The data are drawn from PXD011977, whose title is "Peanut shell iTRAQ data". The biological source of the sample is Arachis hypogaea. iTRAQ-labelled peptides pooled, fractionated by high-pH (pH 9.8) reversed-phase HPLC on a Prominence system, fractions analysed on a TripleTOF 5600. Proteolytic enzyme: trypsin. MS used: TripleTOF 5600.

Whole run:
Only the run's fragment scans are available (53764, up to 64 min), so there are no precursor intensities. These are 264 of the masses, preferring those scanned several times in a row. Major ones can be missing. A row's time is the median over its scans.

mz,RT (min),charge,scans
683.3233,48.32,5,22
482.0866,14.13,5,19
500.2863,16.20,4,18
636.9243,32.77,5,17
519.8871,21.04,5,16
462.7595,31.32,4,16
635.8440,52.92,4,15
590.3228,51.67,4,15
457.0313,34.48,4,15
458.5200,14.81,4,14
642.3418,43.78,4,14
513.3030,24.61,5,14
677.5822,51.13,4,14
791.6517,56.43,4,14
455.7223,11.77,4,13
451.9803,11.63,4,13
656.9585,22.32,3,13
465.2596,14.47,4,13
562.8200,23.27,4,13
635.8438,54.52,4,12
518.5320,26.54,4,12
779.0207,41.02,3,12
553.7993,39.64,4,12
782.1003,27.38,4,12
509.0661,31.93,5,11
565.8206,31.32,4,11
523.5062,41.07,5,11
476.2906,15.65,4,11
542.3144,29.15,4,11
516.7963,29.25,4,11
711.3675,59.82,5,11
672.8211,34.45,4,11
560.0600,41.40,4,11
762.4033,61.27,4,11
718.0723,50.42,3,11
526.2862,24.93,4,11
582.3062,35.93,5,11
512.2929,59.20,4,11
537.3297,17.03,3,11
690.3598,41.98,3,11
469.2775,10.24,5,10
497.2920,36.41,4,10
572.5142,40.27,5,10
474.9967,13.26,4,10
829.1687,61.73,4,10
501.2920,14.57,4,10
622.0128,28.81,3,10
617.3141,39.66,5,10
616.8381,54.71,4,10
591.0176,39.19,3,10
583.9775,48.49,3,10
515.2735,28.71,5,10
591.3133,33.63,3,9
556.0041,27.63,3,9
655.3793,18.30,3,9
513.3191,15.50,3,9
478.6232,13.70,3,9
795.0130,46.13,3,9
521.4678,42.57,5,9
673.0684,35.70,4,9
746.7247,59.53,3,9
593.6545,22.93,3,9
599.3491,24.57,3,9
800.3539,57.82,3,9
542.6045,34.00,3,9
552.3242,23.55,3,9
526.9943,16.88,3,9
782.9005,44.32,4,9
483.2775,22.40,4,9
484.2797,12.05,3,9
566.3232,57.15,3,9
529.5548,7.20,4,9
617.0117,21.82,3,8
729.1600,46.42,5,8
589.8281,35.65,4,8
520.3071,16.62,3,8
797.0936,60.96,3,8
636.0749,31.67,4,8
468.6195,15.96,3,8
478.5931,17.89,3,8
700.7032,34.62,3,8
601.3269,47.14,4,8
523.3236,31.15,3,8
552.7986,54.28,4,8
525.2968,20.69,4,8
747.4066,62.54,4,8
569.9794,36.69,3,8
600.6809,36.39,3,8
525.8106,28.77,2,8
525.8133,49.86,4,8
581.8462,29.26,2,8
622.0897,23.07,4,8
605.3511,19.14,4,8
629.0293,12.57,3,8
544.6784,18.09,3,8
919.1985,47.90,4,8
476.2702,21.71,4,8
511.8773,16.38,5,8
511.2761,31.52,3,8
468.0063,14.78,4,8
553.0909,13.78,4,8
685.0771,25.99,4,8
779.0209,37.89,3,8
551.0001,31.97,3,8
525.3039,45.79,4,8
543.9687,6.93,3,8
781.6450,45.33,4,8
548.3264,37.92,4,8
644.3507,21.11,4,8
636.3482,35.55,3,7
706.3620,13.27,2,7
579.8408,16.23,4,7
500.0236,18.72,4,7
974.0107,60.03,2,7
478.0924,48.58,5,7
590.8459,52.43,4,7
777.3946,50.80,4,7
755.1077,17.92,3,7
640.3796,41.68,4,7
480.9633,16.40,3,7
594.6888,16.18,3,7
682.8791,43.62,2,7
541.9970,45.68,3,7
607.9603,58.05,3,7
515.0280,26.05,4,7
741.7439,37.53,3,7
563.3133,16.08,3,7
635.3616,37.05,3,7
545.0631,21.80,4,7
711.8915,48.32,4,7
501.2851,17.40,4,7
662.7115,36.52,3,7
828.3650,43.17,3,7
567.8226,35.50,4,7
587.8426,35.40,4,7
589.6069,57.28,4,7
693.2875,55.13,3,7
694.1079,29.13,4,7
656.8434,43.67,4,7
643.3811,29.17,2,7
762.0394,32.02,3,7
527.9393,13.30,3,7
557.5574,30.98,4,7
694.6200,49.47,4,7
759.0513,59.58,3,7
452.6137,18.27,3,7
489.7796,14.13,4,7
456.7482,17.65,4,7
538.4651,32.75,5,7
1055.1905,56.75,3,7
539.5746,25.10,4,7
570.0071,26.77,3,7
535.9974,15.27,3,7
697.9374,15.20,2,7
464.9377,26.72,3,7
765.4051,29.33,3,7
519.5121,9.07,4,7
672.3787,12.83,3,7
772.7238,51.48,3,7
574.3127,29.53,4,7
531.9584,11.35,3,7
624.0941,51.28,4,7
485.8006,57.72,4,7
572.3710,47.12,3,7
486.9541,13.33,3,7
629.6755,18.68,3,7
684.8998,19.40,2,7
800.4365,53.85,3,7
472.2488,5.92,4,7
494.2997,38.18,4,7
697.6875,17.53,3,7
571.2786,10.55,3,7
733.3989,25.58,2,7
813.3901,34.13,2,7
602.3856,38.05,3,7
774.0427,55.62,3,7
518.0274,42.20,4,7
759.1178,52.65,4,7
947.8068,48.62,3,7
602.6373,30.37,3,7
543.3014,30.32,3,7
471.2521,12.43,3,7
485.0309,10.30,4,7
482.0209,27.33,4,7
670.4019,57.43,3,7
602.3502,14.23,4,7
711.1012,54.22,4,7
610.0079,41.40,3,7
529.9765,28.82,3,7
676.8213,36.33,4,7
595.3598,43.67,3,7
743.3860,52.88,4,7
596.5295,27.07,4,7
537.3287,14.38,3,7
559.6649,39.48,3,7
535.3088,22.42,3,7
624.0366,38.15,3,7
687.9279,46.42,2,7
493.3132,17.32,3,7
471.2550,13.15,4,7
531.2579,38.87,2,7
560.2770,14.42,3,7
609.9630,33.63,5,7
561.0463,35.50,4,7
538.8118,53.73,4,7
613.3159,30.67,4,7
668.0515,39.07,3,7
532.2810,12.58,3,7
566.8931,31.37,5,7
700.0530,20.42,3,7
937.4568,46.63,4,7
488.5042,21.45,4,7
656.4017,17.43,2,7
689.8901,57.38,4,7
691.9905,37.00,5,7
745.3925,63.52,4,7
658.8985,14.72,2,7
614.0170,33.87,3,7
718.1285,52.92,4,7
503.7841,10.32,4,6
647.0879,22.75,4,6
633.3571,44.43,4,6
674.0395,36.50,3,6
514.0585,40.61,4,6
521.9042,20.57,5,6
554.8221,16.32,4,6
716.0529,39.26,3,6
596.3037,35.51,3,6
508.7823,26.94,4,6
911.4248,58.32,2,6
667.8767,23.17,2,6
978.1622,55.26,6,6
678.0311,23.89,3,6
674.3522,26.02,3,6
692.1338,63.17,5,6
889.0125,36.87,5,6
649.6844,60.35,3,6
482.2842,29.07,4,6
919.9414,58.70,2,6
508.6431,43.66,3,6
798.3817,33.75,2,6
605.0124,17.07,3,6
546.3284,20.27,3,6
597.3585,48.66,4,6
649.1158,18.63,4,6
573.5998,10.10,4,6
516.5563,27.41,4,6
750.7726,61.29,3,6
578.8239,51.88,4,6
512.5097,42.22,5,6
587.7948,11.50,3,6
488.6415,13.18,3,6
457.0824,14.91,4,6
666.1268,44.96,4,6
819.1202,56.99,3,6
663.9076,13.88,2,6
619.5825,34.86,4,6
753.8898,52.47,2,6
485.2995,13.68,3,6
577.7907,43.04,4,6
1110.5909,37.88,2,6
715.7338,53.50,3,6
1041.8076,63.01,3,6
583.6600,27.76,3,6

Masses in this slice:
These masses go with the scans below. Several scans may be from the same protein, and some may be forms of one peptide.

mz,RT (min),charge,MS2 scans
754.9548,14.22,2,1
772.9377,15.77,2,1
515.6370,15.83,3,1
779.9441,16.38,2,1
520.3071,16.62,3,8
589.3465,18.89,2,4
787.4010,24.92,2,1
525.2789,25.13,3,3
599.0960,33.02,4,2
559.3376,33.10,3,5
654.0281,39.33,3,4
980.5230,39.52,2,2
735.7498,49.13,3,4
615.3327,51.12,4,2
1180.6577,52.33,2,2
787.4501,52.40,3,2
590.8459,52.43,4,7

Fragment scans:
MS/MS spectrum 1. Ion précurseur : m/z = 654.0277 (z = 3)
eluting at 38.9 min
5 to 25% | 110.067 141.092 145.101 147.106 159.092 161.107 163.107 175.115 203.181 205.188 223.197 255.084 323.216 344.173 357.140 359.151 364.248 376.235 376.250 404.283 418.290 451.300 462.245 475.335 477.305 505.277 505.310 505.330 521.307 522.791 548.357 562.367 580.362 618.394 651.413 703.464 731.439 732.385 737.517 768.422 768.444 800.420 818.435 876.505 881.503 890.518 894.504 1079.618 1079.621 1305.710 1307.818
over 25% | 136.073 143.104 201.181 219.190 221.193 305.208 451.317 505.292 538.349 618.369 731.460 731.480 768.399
First choice: [+304.2054]-AEILYNAIDDSK[+304.2054]
ID confidence: 99%
Identified fragments:
136.07: imm Y
376.25: b1
451.32: y1
505.29: b2
538.35: y2
618.37: b3
703.46: a4
731.46: b4
768.40: y4
876.51: b5-18
1079.62: b7

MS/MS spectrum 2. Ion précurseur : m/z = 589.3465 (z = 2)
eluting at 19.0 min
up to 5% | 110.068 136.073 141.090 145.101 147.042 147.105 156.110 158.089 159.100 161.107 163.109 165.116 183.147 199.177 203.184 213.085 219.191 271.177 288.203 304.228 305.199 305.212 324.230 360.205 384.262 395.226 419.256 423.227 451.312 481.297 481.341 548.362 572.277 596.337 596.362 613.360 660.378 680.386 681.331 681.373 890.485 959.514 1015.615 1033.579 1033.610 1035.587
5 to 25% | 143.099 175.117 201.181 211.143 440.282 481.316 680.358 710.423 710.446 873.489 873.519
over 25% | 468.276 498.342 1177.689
First choice: [+304.2054]-YPDPLIR
ID confidence: 99%
Identified fragments:
175.12: y1
183.15: int PL-28
211.14: int PL
213.09: int PD
271.18: y2-17
288.20: y2
305.21: intact tag
324.23: int PLI
384.26: y3-17
423.23: int PDPL
440.28: a1
468.28: b1
481.32: y4-17
498.34: y4
596.34: y5-17
613.36: y5
680.36: b3
710.42: y6
890.49: b5
1177.69: prec

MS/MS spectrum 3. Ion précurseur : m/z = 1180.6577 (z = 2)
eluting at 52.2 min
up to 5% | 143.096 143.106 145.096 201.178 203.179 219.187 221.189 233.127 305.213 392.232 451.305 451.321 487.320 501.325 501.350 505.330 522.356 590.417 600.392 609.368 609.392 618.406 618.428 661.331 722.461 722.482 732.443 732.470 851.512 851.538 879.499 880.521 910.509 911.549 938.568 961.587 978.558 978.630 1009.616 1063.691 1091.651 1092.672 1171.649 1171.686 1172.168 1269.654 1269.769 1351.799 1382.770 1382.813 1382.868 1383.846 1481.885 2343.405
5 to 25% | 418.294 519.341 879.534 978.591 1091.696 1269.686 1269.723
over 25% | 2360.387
First choice: [+304.2054]-LTVNFVLPYASELSAK[+304.2054]
ID confidence: 99%
Identified fragments:
305.21: intact tag
418.29: b1
451.32: y1
501.33: b2-18
505.33: y2-17
519.34: b2
522.36: y2
590.42: a3
600.39: b3-18
609.39: y3
618.41: b3
722.46: y4
732.44: b4
851.51: y5
879.53: b5
978.59: b6
1091.70: b7
1171.69: prec-18^2+
1172.17: prec-17^2+
1269.69: y9
1351.80: b9
1382.77: y10

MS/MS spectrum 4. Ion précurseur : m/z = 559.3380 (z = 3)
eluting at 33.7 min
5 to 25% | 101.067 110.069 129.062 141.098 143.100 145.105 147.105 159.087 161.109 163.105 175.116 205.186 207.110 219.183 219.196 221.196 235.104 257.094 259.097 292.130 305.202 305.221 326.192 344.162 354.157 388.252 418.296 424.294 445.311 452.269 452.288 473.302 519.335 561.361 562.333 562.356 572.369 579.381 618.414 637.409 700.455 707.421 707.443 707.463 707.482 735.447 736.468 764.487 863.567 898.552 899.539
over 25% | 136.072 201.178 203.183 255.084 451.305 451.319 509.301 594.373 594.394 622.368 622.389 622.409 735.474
First choice: [+304.2054]-FGLIYAGAQK[+304.2054]
ID confidence: 99%
Identified fragments:
292.13: int YAG
424.29: a1
451.32: y1
452.29: b1
509.30: b2
562.36: y2-17
579.38: y2
594.39: a3
622.39: b3
707.44: y4
707.48: a4
735.47: b4

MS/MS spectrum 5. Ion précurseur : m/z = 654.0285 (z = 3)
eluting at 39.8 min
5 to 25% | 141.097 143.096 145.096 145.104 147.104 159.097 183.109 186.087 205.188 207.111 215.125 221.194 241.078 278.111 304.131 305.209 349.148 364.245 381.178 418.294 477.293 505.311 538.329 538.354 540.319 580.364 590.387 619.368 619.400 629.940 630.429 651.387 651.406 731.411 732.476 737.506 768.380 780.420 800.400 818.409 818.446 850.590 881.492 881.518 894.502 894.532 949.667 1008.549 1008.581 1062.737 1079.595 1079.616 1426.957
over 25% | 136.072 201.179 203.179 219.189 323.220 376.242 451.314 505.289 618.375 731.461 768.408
The same precursor as scan 1. Recurring here: that scan's b1, b2, b3, b4, b7, y1, y2 and y4.
First choice: [+304.2054]-AEILYNAIDDSK[+304.2054]
ID confidence: 99%
Identified fragments:
376.24: b1
451.31: y1
477.29: a2
505.29: b2
538.35: y2
590.39: a3
618.38: b3
731.46: b4
768.41: y4
881.49: y5
894.53: b5
1008.58: b6
1079.60: b7

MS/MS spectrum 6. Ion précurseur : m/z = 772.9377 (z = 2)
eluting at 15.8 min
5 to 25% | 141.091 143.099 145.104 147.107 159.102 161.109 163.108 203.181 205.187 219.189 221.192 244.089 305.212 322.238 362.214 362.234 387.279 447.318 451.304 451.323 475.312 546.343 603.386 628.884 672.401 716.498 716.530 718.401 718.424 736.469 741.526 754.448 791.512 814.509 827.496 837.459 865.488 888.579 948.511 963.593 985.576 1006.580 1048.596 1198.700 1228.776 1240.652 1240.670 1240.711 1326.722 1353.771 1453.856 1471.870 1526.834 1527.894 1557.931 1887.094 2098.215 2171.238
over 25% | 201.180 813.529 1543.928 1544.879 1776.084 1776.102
First choice: [+304.2054]-GLQDFTQK[+304.2054]
ID confidence: 90%
Identified fragments:
305.21: intact tag
362.23: b1
447.32: a2
451.32: y1
475.31: b2
603.39: b3
718.40: b4
827.50: y4
865.49: b5
948.51: b6-18

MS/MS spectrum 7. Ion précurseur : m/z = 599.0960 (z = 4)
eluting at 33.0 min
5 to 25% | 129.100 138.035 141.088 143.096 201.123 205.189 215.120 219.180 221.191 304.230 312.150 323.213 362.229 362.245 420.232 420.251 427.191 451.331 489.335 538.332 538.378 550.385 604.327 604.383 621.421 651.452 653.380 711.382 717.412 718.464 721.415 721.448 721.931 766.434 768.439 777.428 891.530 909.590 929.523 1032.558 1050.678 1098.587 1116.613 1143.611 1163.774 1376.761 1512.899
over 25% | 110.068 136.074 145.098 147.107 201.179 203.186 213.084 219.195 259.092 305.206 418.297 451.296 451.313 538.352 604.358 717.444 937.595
First choice: [+304.2054]-K[+304.2054]AEILYNAIDDSK[+304.2054] isolated at M+1
ID confidence: 45%
Alternative assignments: [+304.2054]-K[+304.2054]AEILYN[+0.9840]AIDDSK[+304.2054], 45%
Identified fragments under the best match:
136.07: imm Y
538.35: y2
653.38: y3
937.60: b3
1050.68: b4
1163.77: b5

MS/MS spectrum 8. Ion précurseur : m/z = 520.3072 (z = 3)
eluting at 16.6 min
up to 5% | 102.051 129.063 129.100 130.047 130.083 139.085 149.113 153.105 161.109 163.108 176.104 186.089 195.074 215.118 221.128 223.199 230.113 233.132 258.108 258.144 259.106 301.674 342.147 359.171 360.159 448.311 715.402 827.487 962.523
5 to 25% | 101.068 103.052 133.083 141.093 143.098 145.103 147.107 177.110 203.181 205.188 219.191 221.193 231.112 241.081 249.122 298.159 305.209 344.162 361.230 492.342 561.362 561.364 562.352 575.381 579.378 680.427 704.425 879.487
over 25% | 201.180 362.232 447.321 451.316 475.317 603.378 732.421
First choice: [+304.2054]-GLQEFTQK[+304.2054]
ID confidence: 99%
Identified fragments:
221.13: int FT-28
230.11: int TQ
231.11: int FT-18
249.12: int FT
258.11: int QE
362.23: b1
447.32: a2
451.32: y1
475.32: b2
561.36: y2-18
562.35: y2-17
575.38: a3
579.38: y2
603.38: b3
680.43: y3
704.43: a4
715.40: b4-17
732.42: b4
827.49: y4
879.49: b5
962.52: b6-18

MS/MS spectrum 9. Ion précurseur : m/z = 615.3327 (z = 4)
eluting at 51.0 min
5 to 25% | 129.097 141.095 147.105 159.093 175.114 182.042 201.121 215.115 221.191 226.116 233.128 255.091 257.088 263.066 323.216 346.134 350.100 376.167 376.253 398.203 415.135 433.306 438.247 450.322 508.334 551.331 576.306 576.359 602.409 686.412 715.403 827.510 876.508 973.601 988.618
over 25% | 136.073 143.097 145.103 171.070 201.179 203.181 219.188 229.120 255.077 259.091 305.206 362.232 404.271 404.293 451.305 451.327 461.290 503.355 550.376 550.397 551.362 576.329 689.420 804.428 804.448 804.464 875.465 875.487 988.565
First choice: [+304.2054]-GVDLDALLDM[+15.9949]STDELVK[+304.2054]
ID confidence: 99%
Identified fragments:
362.23: b1
433.31: a2
451.33: y1
550.38: y2
576.33: b3
689.42: b4
804.45: b5
875.49: b6
988.57: b7

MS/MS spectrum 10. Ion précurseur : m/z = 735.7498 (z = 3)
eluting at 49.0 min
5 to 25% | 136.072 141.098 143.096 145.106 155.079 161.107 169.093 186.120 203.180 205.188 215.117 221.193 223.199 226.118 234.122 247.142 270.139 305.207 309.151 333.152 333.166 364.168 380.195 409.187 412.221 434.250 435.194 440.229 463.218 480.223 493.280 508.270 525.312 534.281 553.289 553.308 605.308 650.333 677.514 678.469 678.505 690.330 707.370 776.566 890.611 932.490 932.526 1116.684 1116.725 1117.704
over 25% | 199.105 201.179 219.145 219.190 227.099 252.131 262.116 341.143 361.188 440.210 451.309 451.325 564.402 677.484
First choice: VFNFAAGPATLPENVLLK[+304.2054]
ID confidence: 99%
Identified fragments:
219.15: a2
226.12: int AGP
247.14: b2
341.14: int PEN
361.19: b3
409.19: int FNF
451.33: y1
480.22: int FNFA
564.40: y2
650.33: b6
677.48: y3
690.33: b7-17
776.57: y4
890.61: y5
1116.68: y7

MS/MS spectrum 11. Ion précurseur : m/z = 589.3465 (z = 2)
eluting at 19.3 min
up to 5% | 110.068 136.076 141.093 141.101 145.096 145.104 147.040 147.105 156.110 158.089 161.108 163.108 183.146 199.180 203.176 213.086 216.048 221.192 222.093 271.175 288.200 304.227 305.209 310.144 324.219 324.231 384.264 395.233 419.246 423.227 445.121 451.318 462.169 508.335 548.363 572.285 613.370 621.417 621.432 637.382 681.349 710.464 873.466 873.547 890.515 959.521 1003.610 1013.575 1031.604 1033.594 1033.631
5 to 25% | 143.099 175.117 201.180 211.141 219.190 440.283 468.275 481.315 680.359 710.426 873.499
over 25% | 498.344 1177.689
Same precursor as scan 2 and at about the same time. The peaks in common include scan 2's b1, b3, y1, y2, y4, y5 and y6.
First choice: [+304.2054]-YPDPLIR
ID confidence: 99%
Identified fragments:
136.08: imm Y
175.12: y1
213.09: int PD
271.18: y2-17
288.20: y2
310.14: int PDP
324.23: int PLI
384.26: y3-17
423.23: int PDPL
440.28: a1
468.28: b1
481.32: y4-17
498.34: y4
613.37: y5
680.36: b3
710.43: y6
1177.69: prec

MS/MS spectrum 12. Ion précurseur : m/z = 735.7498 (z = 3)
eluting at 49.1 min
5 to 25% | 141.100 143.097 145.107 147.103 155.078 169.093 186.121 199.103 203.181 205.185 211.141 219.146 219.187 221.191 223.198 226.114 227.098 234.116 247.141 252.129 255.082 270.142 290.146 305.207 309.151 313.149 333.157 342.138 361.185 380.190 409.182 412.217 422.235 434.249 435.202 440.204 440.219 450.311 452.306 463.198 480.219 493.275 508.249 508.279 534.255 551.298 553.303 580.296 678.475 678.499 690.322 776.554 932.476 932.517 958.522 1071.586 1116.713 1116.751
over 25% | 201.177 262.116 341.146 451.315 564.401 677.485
Same precursor as scan 10 and at about the same time. Shared peaks include scan 10's b2, b3, y1, y2, y3 and y4.
First choice: VFNFAAGPATLPENVLLK[+304.2054]
ID confidence: 90%
Identified fragments:
219.15: a2
247.14: b2
270.14: int PAT
290.15: int FAA
333.16: int NFA
341.15: int PEN
361.19: b3
409.18: int FNF
451.32: y1
480.22: int FNFA
508.25: b4
564.40: y2
677.49: y3
690.32: b7-17
776.55: y4

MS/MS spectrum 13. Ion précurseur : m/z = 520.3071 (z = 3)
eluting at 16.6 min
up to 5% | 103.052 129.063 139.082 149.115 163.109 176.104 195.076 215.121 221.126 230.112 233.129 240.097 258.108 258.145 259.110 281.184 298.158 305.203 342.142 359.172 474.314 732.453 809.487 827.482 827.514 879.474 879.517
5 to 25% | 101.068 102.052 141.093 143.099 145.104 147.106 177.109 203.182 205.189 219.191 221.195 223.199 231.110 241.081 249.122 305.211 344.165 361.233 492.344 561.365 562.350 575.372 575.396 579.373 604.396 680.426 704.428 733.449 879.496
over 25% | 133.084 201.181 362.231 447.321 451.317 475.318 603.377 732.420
The same precursor as scan 8 and at about the same time. Shared peaks include scan 8's b2, b3, b4, b5, y1, y2, y3 and y4.
First choice: [+304.2054]-GLQEFTQK[+304.2054]
ID confidence: 99%
Identified fragments:
221.13: int FT-28
230.11: int TQ
240.10: int QE-18
249.12: int FT
258.11: int QE
305.21: intact tag
362.23: b1
447.32: a2
451.32: y1
475.32: b2
561.37: y2-18
562.35: y2-17
575.37: a3
579.37: y2
603.38: b3
680.43: y3
704.43: a4
732.42: b4
809.49: y4-18
827.48: y4
879.50: b5

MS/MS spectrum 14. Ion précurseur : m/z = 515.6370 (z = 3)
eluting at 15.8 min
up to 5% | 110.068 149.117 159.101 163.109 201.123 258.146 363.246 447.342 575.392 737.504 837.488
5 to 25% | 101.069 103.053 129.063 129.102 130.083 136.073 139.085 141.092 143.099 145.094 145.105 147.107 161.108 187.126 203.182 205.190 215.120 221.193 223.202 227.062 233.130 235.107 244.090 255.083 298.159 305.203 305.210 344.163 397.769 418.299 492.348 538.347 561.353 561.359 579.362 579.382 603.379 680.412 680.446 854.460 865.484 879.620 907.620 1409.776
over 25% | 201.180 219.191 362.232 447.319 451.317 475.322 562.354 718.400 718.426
The same neutral mass as scan 6, in a different charge state and at about the same time. Recurring here: scan 6's b1, b2, b3, b4, b5 and y1.
First choice: [+304.2054]-GLQDFTQK[+304.2054]
ID confidence: 99%
Identified fragments:
244.09: int QD
305.21: intact tag
362.23: b1
447.32: a2
451.32: y1
475.32: b2
562.35: y2-17
575.39: a3
579.38: y2
603.38: b3
680.41: y3
718.40: b4
865.48: b5

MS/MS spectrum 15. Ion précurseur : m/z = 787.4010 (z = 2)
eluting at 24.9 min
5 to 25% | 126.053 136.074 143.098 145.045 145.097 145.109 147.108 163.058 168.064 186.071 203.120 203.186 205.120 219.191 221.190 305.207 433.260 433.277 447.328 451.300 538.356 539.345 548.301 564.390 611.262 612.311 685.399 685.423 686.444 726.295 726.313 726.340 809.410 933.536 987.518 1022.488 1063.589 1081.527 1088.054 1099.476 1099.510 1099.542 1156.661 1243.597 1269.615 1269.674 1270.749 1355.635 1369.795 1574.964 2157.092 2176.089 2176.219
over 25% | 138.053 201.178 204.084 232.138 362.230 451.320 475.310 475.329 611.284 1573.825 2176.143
First choice: [+304.2054]-GIPYLN[+0.9840]TYDGR
ID confidence: 98%
Identified fragments:
136.07: imm Y
232.14: y2
362.23: b1
447.33: a2
475.31: b2
611.28: y5
726.31: y6
1099.51: y9

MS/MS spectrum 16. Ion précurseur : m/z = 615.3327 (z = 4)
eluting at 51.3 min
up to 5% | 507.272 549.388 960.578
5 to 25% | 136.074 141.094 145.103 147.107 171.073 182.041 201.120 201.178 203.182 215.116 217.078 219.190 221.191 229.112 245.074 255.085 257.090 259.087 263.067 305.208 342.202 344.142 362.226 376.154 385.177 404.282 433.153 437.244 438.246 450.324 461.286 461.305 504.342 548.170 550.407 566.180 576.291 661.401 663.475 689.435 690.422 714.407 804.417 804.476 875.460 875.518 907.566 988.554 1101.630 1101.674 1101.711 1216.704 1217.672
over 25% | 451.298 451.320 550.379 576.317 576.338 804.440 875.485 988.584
Same precursor as scan 9 and at about the same time. Shared peaks include that scan's b3, b5, b6, b7, y1 and y2.
First choice: [+304.2054]-GVDLDALLDM[+15.9949]STDELVK[+304.2054]
ID confidence: 99%
Identified fragments:
342.20: int LLD
376.15: int LDM[+15.9949]
451.32: y1
461.31: b2
550.38: y2
576.34: b3
663.48: y3
804.44: b5
875.49: b6
988.55: b7
1101.63: b8

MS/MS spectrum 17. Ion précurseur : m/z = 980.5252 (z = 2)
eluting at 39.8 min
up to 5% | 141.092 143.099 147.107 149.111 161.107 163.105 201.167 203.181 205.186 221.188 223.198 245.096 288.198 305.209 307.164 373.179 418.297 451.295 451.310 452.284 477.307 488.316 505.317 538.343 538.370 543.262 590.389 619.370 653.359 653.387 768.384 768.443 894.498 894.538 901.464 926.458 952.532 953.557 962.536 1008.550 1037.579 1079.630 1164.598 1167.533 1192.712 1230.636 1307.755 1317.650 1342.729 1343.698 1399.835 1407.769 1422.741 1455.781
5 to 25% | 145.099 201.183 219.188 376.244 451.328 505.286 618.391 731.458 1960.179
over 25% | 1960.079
The same neutral mass as scan 1, in a different charge state. The peaks in common include that scan's b1, b2, b4, y1, y2 and y4.
First choice: [+304.2054]-AEILYNAIDDSK[+304.2054]
ID confidence: 99%
Identified fragments:
305.21: intact tag
376.24: b1
451.31: y1
477.31: a2
505.29: b2
538.34: y2
590.39: a3
653.39: y3
731.46: b4
768.38: y4
894.54: b5
952.53: y6
1008.55: b6
1342.73: y9
1422.74: b10
1455.78: y10
1960.08: prec

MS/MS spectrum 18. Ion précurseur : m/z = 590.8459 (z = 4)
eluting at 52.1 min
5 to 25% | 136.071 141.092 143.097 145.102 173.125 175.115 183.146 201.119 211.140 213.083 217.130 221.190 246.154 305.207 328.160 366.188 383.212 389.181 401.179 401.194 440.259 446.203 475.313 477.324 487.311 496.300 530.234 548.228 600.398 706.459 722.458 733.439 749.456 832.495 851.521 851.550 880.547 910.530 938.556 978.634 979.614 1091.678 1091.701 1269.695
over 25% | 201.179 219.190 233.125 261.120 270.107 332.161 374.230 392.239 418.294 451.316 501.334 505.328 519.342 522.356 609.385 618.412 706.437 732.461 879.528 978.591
Same neutral mass as scan 3, at another charge and at about the same time. Recurring here: that scan's b6, b7, y1, y2, y3, y4, y5 and y9.
First choice: [+304.2054]-LTVNFVLPYASELSAK[+304.2054]
ID confidence: 99%
Identified fragments:
332.16: int PYA
418.29: b1
451.32: y1
496.30: y7-18^2+
501.33: b2-18
505.33: y2-17
519.34: b2
522.36: y2
600.40: b3-18
609.39: y3
618.41: b3
722.46: y4
732.46: b4
851.52: y5
879.53: b5
938.56: y6
978.59: b6
1091.68: b7
1269.70: y9

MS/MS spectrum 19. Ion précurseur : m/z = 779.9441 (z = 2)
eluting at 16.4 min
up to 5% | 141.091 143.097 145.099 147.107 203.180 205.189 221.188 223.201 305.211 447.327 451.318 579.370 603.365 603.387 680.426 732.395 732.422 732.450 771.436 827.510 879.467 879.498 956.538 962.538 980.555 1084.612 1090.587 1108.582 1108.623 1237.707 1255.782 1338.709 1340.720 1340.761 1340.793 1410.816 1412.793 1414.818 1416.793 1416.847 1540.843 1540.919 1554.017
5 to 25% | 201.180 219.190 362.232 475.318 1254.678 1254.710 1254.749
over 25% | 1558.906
Same neutral mass as scan 13, in a different charge state and at about the same time. Recurring here: scan 13's b1, b2, b3, b4, b5, y1, y2 and y3.
First choice: [+304.2054]-GLQEFTQK[+304.2054]
ID confidence: 99%
Identified fragments:
305.21: intact tag
362.23: b1
447.33: a2
451.32: y1
475.32: b2
579.37: y2
603.39: b3
680.43: y3
732.42: b4
771.44: prec-17^2+
879.50: b5
956.54: y5
962.54: b6-18
1084.61: y6
1090.59: b7-18
1108.58: b7
1558.91: prec

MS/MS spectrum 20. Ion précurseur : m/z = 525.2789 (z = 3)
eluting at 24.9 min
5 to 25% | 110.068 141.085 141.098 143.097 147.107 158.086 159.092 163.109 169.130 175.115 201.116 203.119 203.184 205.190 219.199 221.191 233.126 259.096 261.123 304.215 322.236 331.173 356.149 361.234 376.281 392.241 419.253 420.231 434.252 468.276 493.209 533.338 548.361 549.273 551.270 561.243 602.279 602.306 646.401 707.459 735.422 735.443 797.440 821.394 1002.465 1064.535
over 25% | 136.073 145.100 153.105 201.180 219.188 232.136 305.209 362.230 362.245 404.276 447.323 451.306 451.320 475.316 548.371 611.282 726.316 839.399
Same neutral mass as scan 15, in a different charge state and at about the same time. Shared peaks include scan 15's b1, b2, y2, y5 and y6.
First choice: [+304.2054]-GIPYLN[+0.9840]TYDGR
ID confidence: 98%
Identified fragments:
232.14: y2
362.23: b1
447.32: a2
475.32: b2
493.21: y4-17
611.28: y5
726.32: y6
735.44: b4
821.39: y7-18
839.40: y7
1002.47: y8

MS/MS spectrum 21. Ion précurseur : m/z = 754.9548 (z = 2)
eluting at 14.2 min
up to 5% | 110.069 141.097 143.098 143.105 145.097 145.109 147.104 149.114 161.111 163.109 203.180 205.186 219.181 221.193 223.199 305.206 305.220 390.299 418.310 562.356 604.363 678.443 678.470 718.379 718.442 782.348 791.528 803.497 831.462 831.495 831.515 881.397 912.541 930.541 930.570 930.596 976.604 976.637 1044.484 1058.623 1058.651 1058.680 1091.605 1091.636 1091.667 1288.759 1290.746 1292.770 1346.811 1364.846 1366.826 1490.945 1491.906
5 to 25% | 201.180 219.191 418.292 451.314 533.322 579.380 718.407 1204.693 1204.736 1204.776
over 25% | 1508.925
First choice: [+304.2054]-IDANLVQK[+304.2054]
ID confidence: 99%
Identified fragments:
390.30: a1
418.29: b1
451.31: y1
533.32: b2
562.36: y2-17
579.38: y2
604.36: b3
678.44: y3
718.41: b4
791.53: y4
803.50: a5
831.50: b5
912.54: b6-18
930.57: b6
976.60: y6
1058.62: b7
1091.64: y7
1508.93: prec

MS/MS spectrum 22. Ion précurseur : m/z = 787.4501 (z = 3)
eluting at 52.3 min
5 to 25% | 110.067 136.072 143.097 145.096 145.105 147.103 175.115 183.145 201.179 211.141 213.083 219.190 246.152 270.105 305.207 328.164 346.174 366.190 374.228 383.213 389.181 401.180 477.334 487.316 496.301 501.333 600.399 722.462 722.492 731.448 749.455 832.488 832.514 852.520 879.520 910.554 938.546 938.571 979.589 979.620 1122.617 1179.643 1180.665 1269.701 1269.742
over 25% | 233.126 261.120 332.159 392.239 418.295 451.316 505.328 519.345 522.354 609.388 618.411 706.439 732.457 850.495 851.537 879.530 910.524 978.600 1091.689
The same neutral mass as scan 18, at another charge and at about the same time. Shared peaks include scan 18's b6, b7, y1, y2, y3, y4, y6 and y9.
First choice: [+304.2054]-LTVNFVLPYASELSAK[+304.2054]
ID confidence: 99%
Identified fragments:
332.16: int PYA
418.30: b1
451.32: y1
501.33: b2-18
505.33: y2-17
519.35: b2
522.35: y2
600.40: b3-18
609.39: y3
618.41: b3
722.46: y4
732.46: b4
879.52: b5
938.55: y6
978.60: b6
1091.69: b7
1269.70: y9
Looks chimeric with: [+304.2054]-SLPFTVTEGPDGFPLIHAR (3+, m/z 786.75): y3 383.21, y4 496.30, y6 706.44, b4 749.46, b5 850.50, y8 910.52

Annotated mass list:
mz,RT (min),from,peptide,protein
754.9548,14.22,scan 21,[+304.2054]-IDANLVQK[+304.2054],"ATP synthase subunit delta', mitochondrial (A0A6B9V7J1)"
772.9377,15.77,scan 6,[+304.2054]-GLQDFTQK[+304.2054],"a variant or close relative of ATP synthase subunit delta', mitochondrial (A0A6B9V7J1)"
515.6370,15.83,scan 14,[+304.2054]-GLQDFTQK[+304.2054],"a variant or close relative of ATP synthase subunit delta', mitochondrial (A0A6B9V7J1)"
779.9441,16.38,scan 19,[+304.2054]-GLQEFTQK[+304.2054],"ATP synthase subunit delta', mitochondrial (A0A6B9V7J1)"
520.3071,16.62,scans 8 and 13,[+304.2054]-GLQEFTQK[+304.2054],"ATP synthase subunit delta', mitochondrial (A0A6B9V7J1)"
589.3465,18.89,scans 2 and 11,[+304.2054]-YPDPLIR,40S ribosomal protein S4 (A0A444XRT3)
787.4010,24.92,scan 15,[+304.2054]-GIPYLN[+0.9840]TYDGR,a variant or close relative of 40S ribosomal protein S4 (A0A444XRT3)
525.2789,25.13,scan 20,[+304.2054]-GIPYLN[+0.9840]TYDGR,a variant or close relative of 40S ribosomal protein S4 (A0A444XRT3)
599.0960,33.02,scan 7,[+304.2054]-K[+304.2054]AEILYNAIDDSK[+304.2054] isolated at M+1 (uncertain),Phosphoserine aminotransferase (A0A444WUY4)
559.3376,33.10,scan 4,[+304.2054]-FGLIYAGAQK[+304.2054],Phosphoserine aminotransferase (A0A444WUY4)
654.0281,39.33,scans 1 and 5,[+304.2054]-AEILYNAIDDSK[+304.2054],Phosphoserine aminotransferase (A0A444WUY4)
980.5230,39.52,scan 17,[+304.2054]-AEILYNAIDDSK[+304.2054],Phosphoserine aminotransferase (A0A444WUY4)
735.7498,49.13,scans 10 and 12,VFNFAAGPATLPENVLLK[+304.2054],Phosphoserine aminotransferase (A0A444WUY4)
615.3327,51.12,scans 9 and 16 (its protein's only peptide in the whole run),[+304.2054]-GVDLDALLDM[+15.9949]STDELVK[+304.2054],Protein FAR1-RELATED SEQUENCE (A0A445CKC1) (rests on one peptide)
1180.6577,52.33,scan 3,[+304.2054]-LTVNFVLPYASELSAK[+304.2054],"ATP synthase subunit delta', mitochondrial (A0A6B9V7J1)"
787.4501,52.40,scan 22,[+304.2054]-LTVNFVLPYASELSAK[+304.2054],"ATP synthase subunit delta', mitochondrial (A0A6B9V7J1)"
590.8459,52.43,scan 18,[+304.2054]-LTVNFVLPYASELSAK[+304.2054],"ATP synthase subunit delta', mitochondrial (A0A6B9V7J1)"

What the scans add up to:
- Scans 1, 4, 5, 7, 10, 12 and 17: 4 peptides of Phosphoserine aminotransferase (Ahy_Scaffold1g107191, A0A444WUY4). These scans cover residues 66-83, 249-258 and 332-344 of its 423 residues.
- Scans 2, 11, 15 and 20: 2 peptides of 40S ribosomal protein S4 (Ahy_B09g098635, A0A444XRT3) or of its close relatives.
- Scans 3, 6, 8, 13, 14, 18, 19, 21 and 22: 4 peptides of ATP synthase subunit delta', mitochondrial (DS421_19g648370, A0A6B9V7J1) or of its close relatives.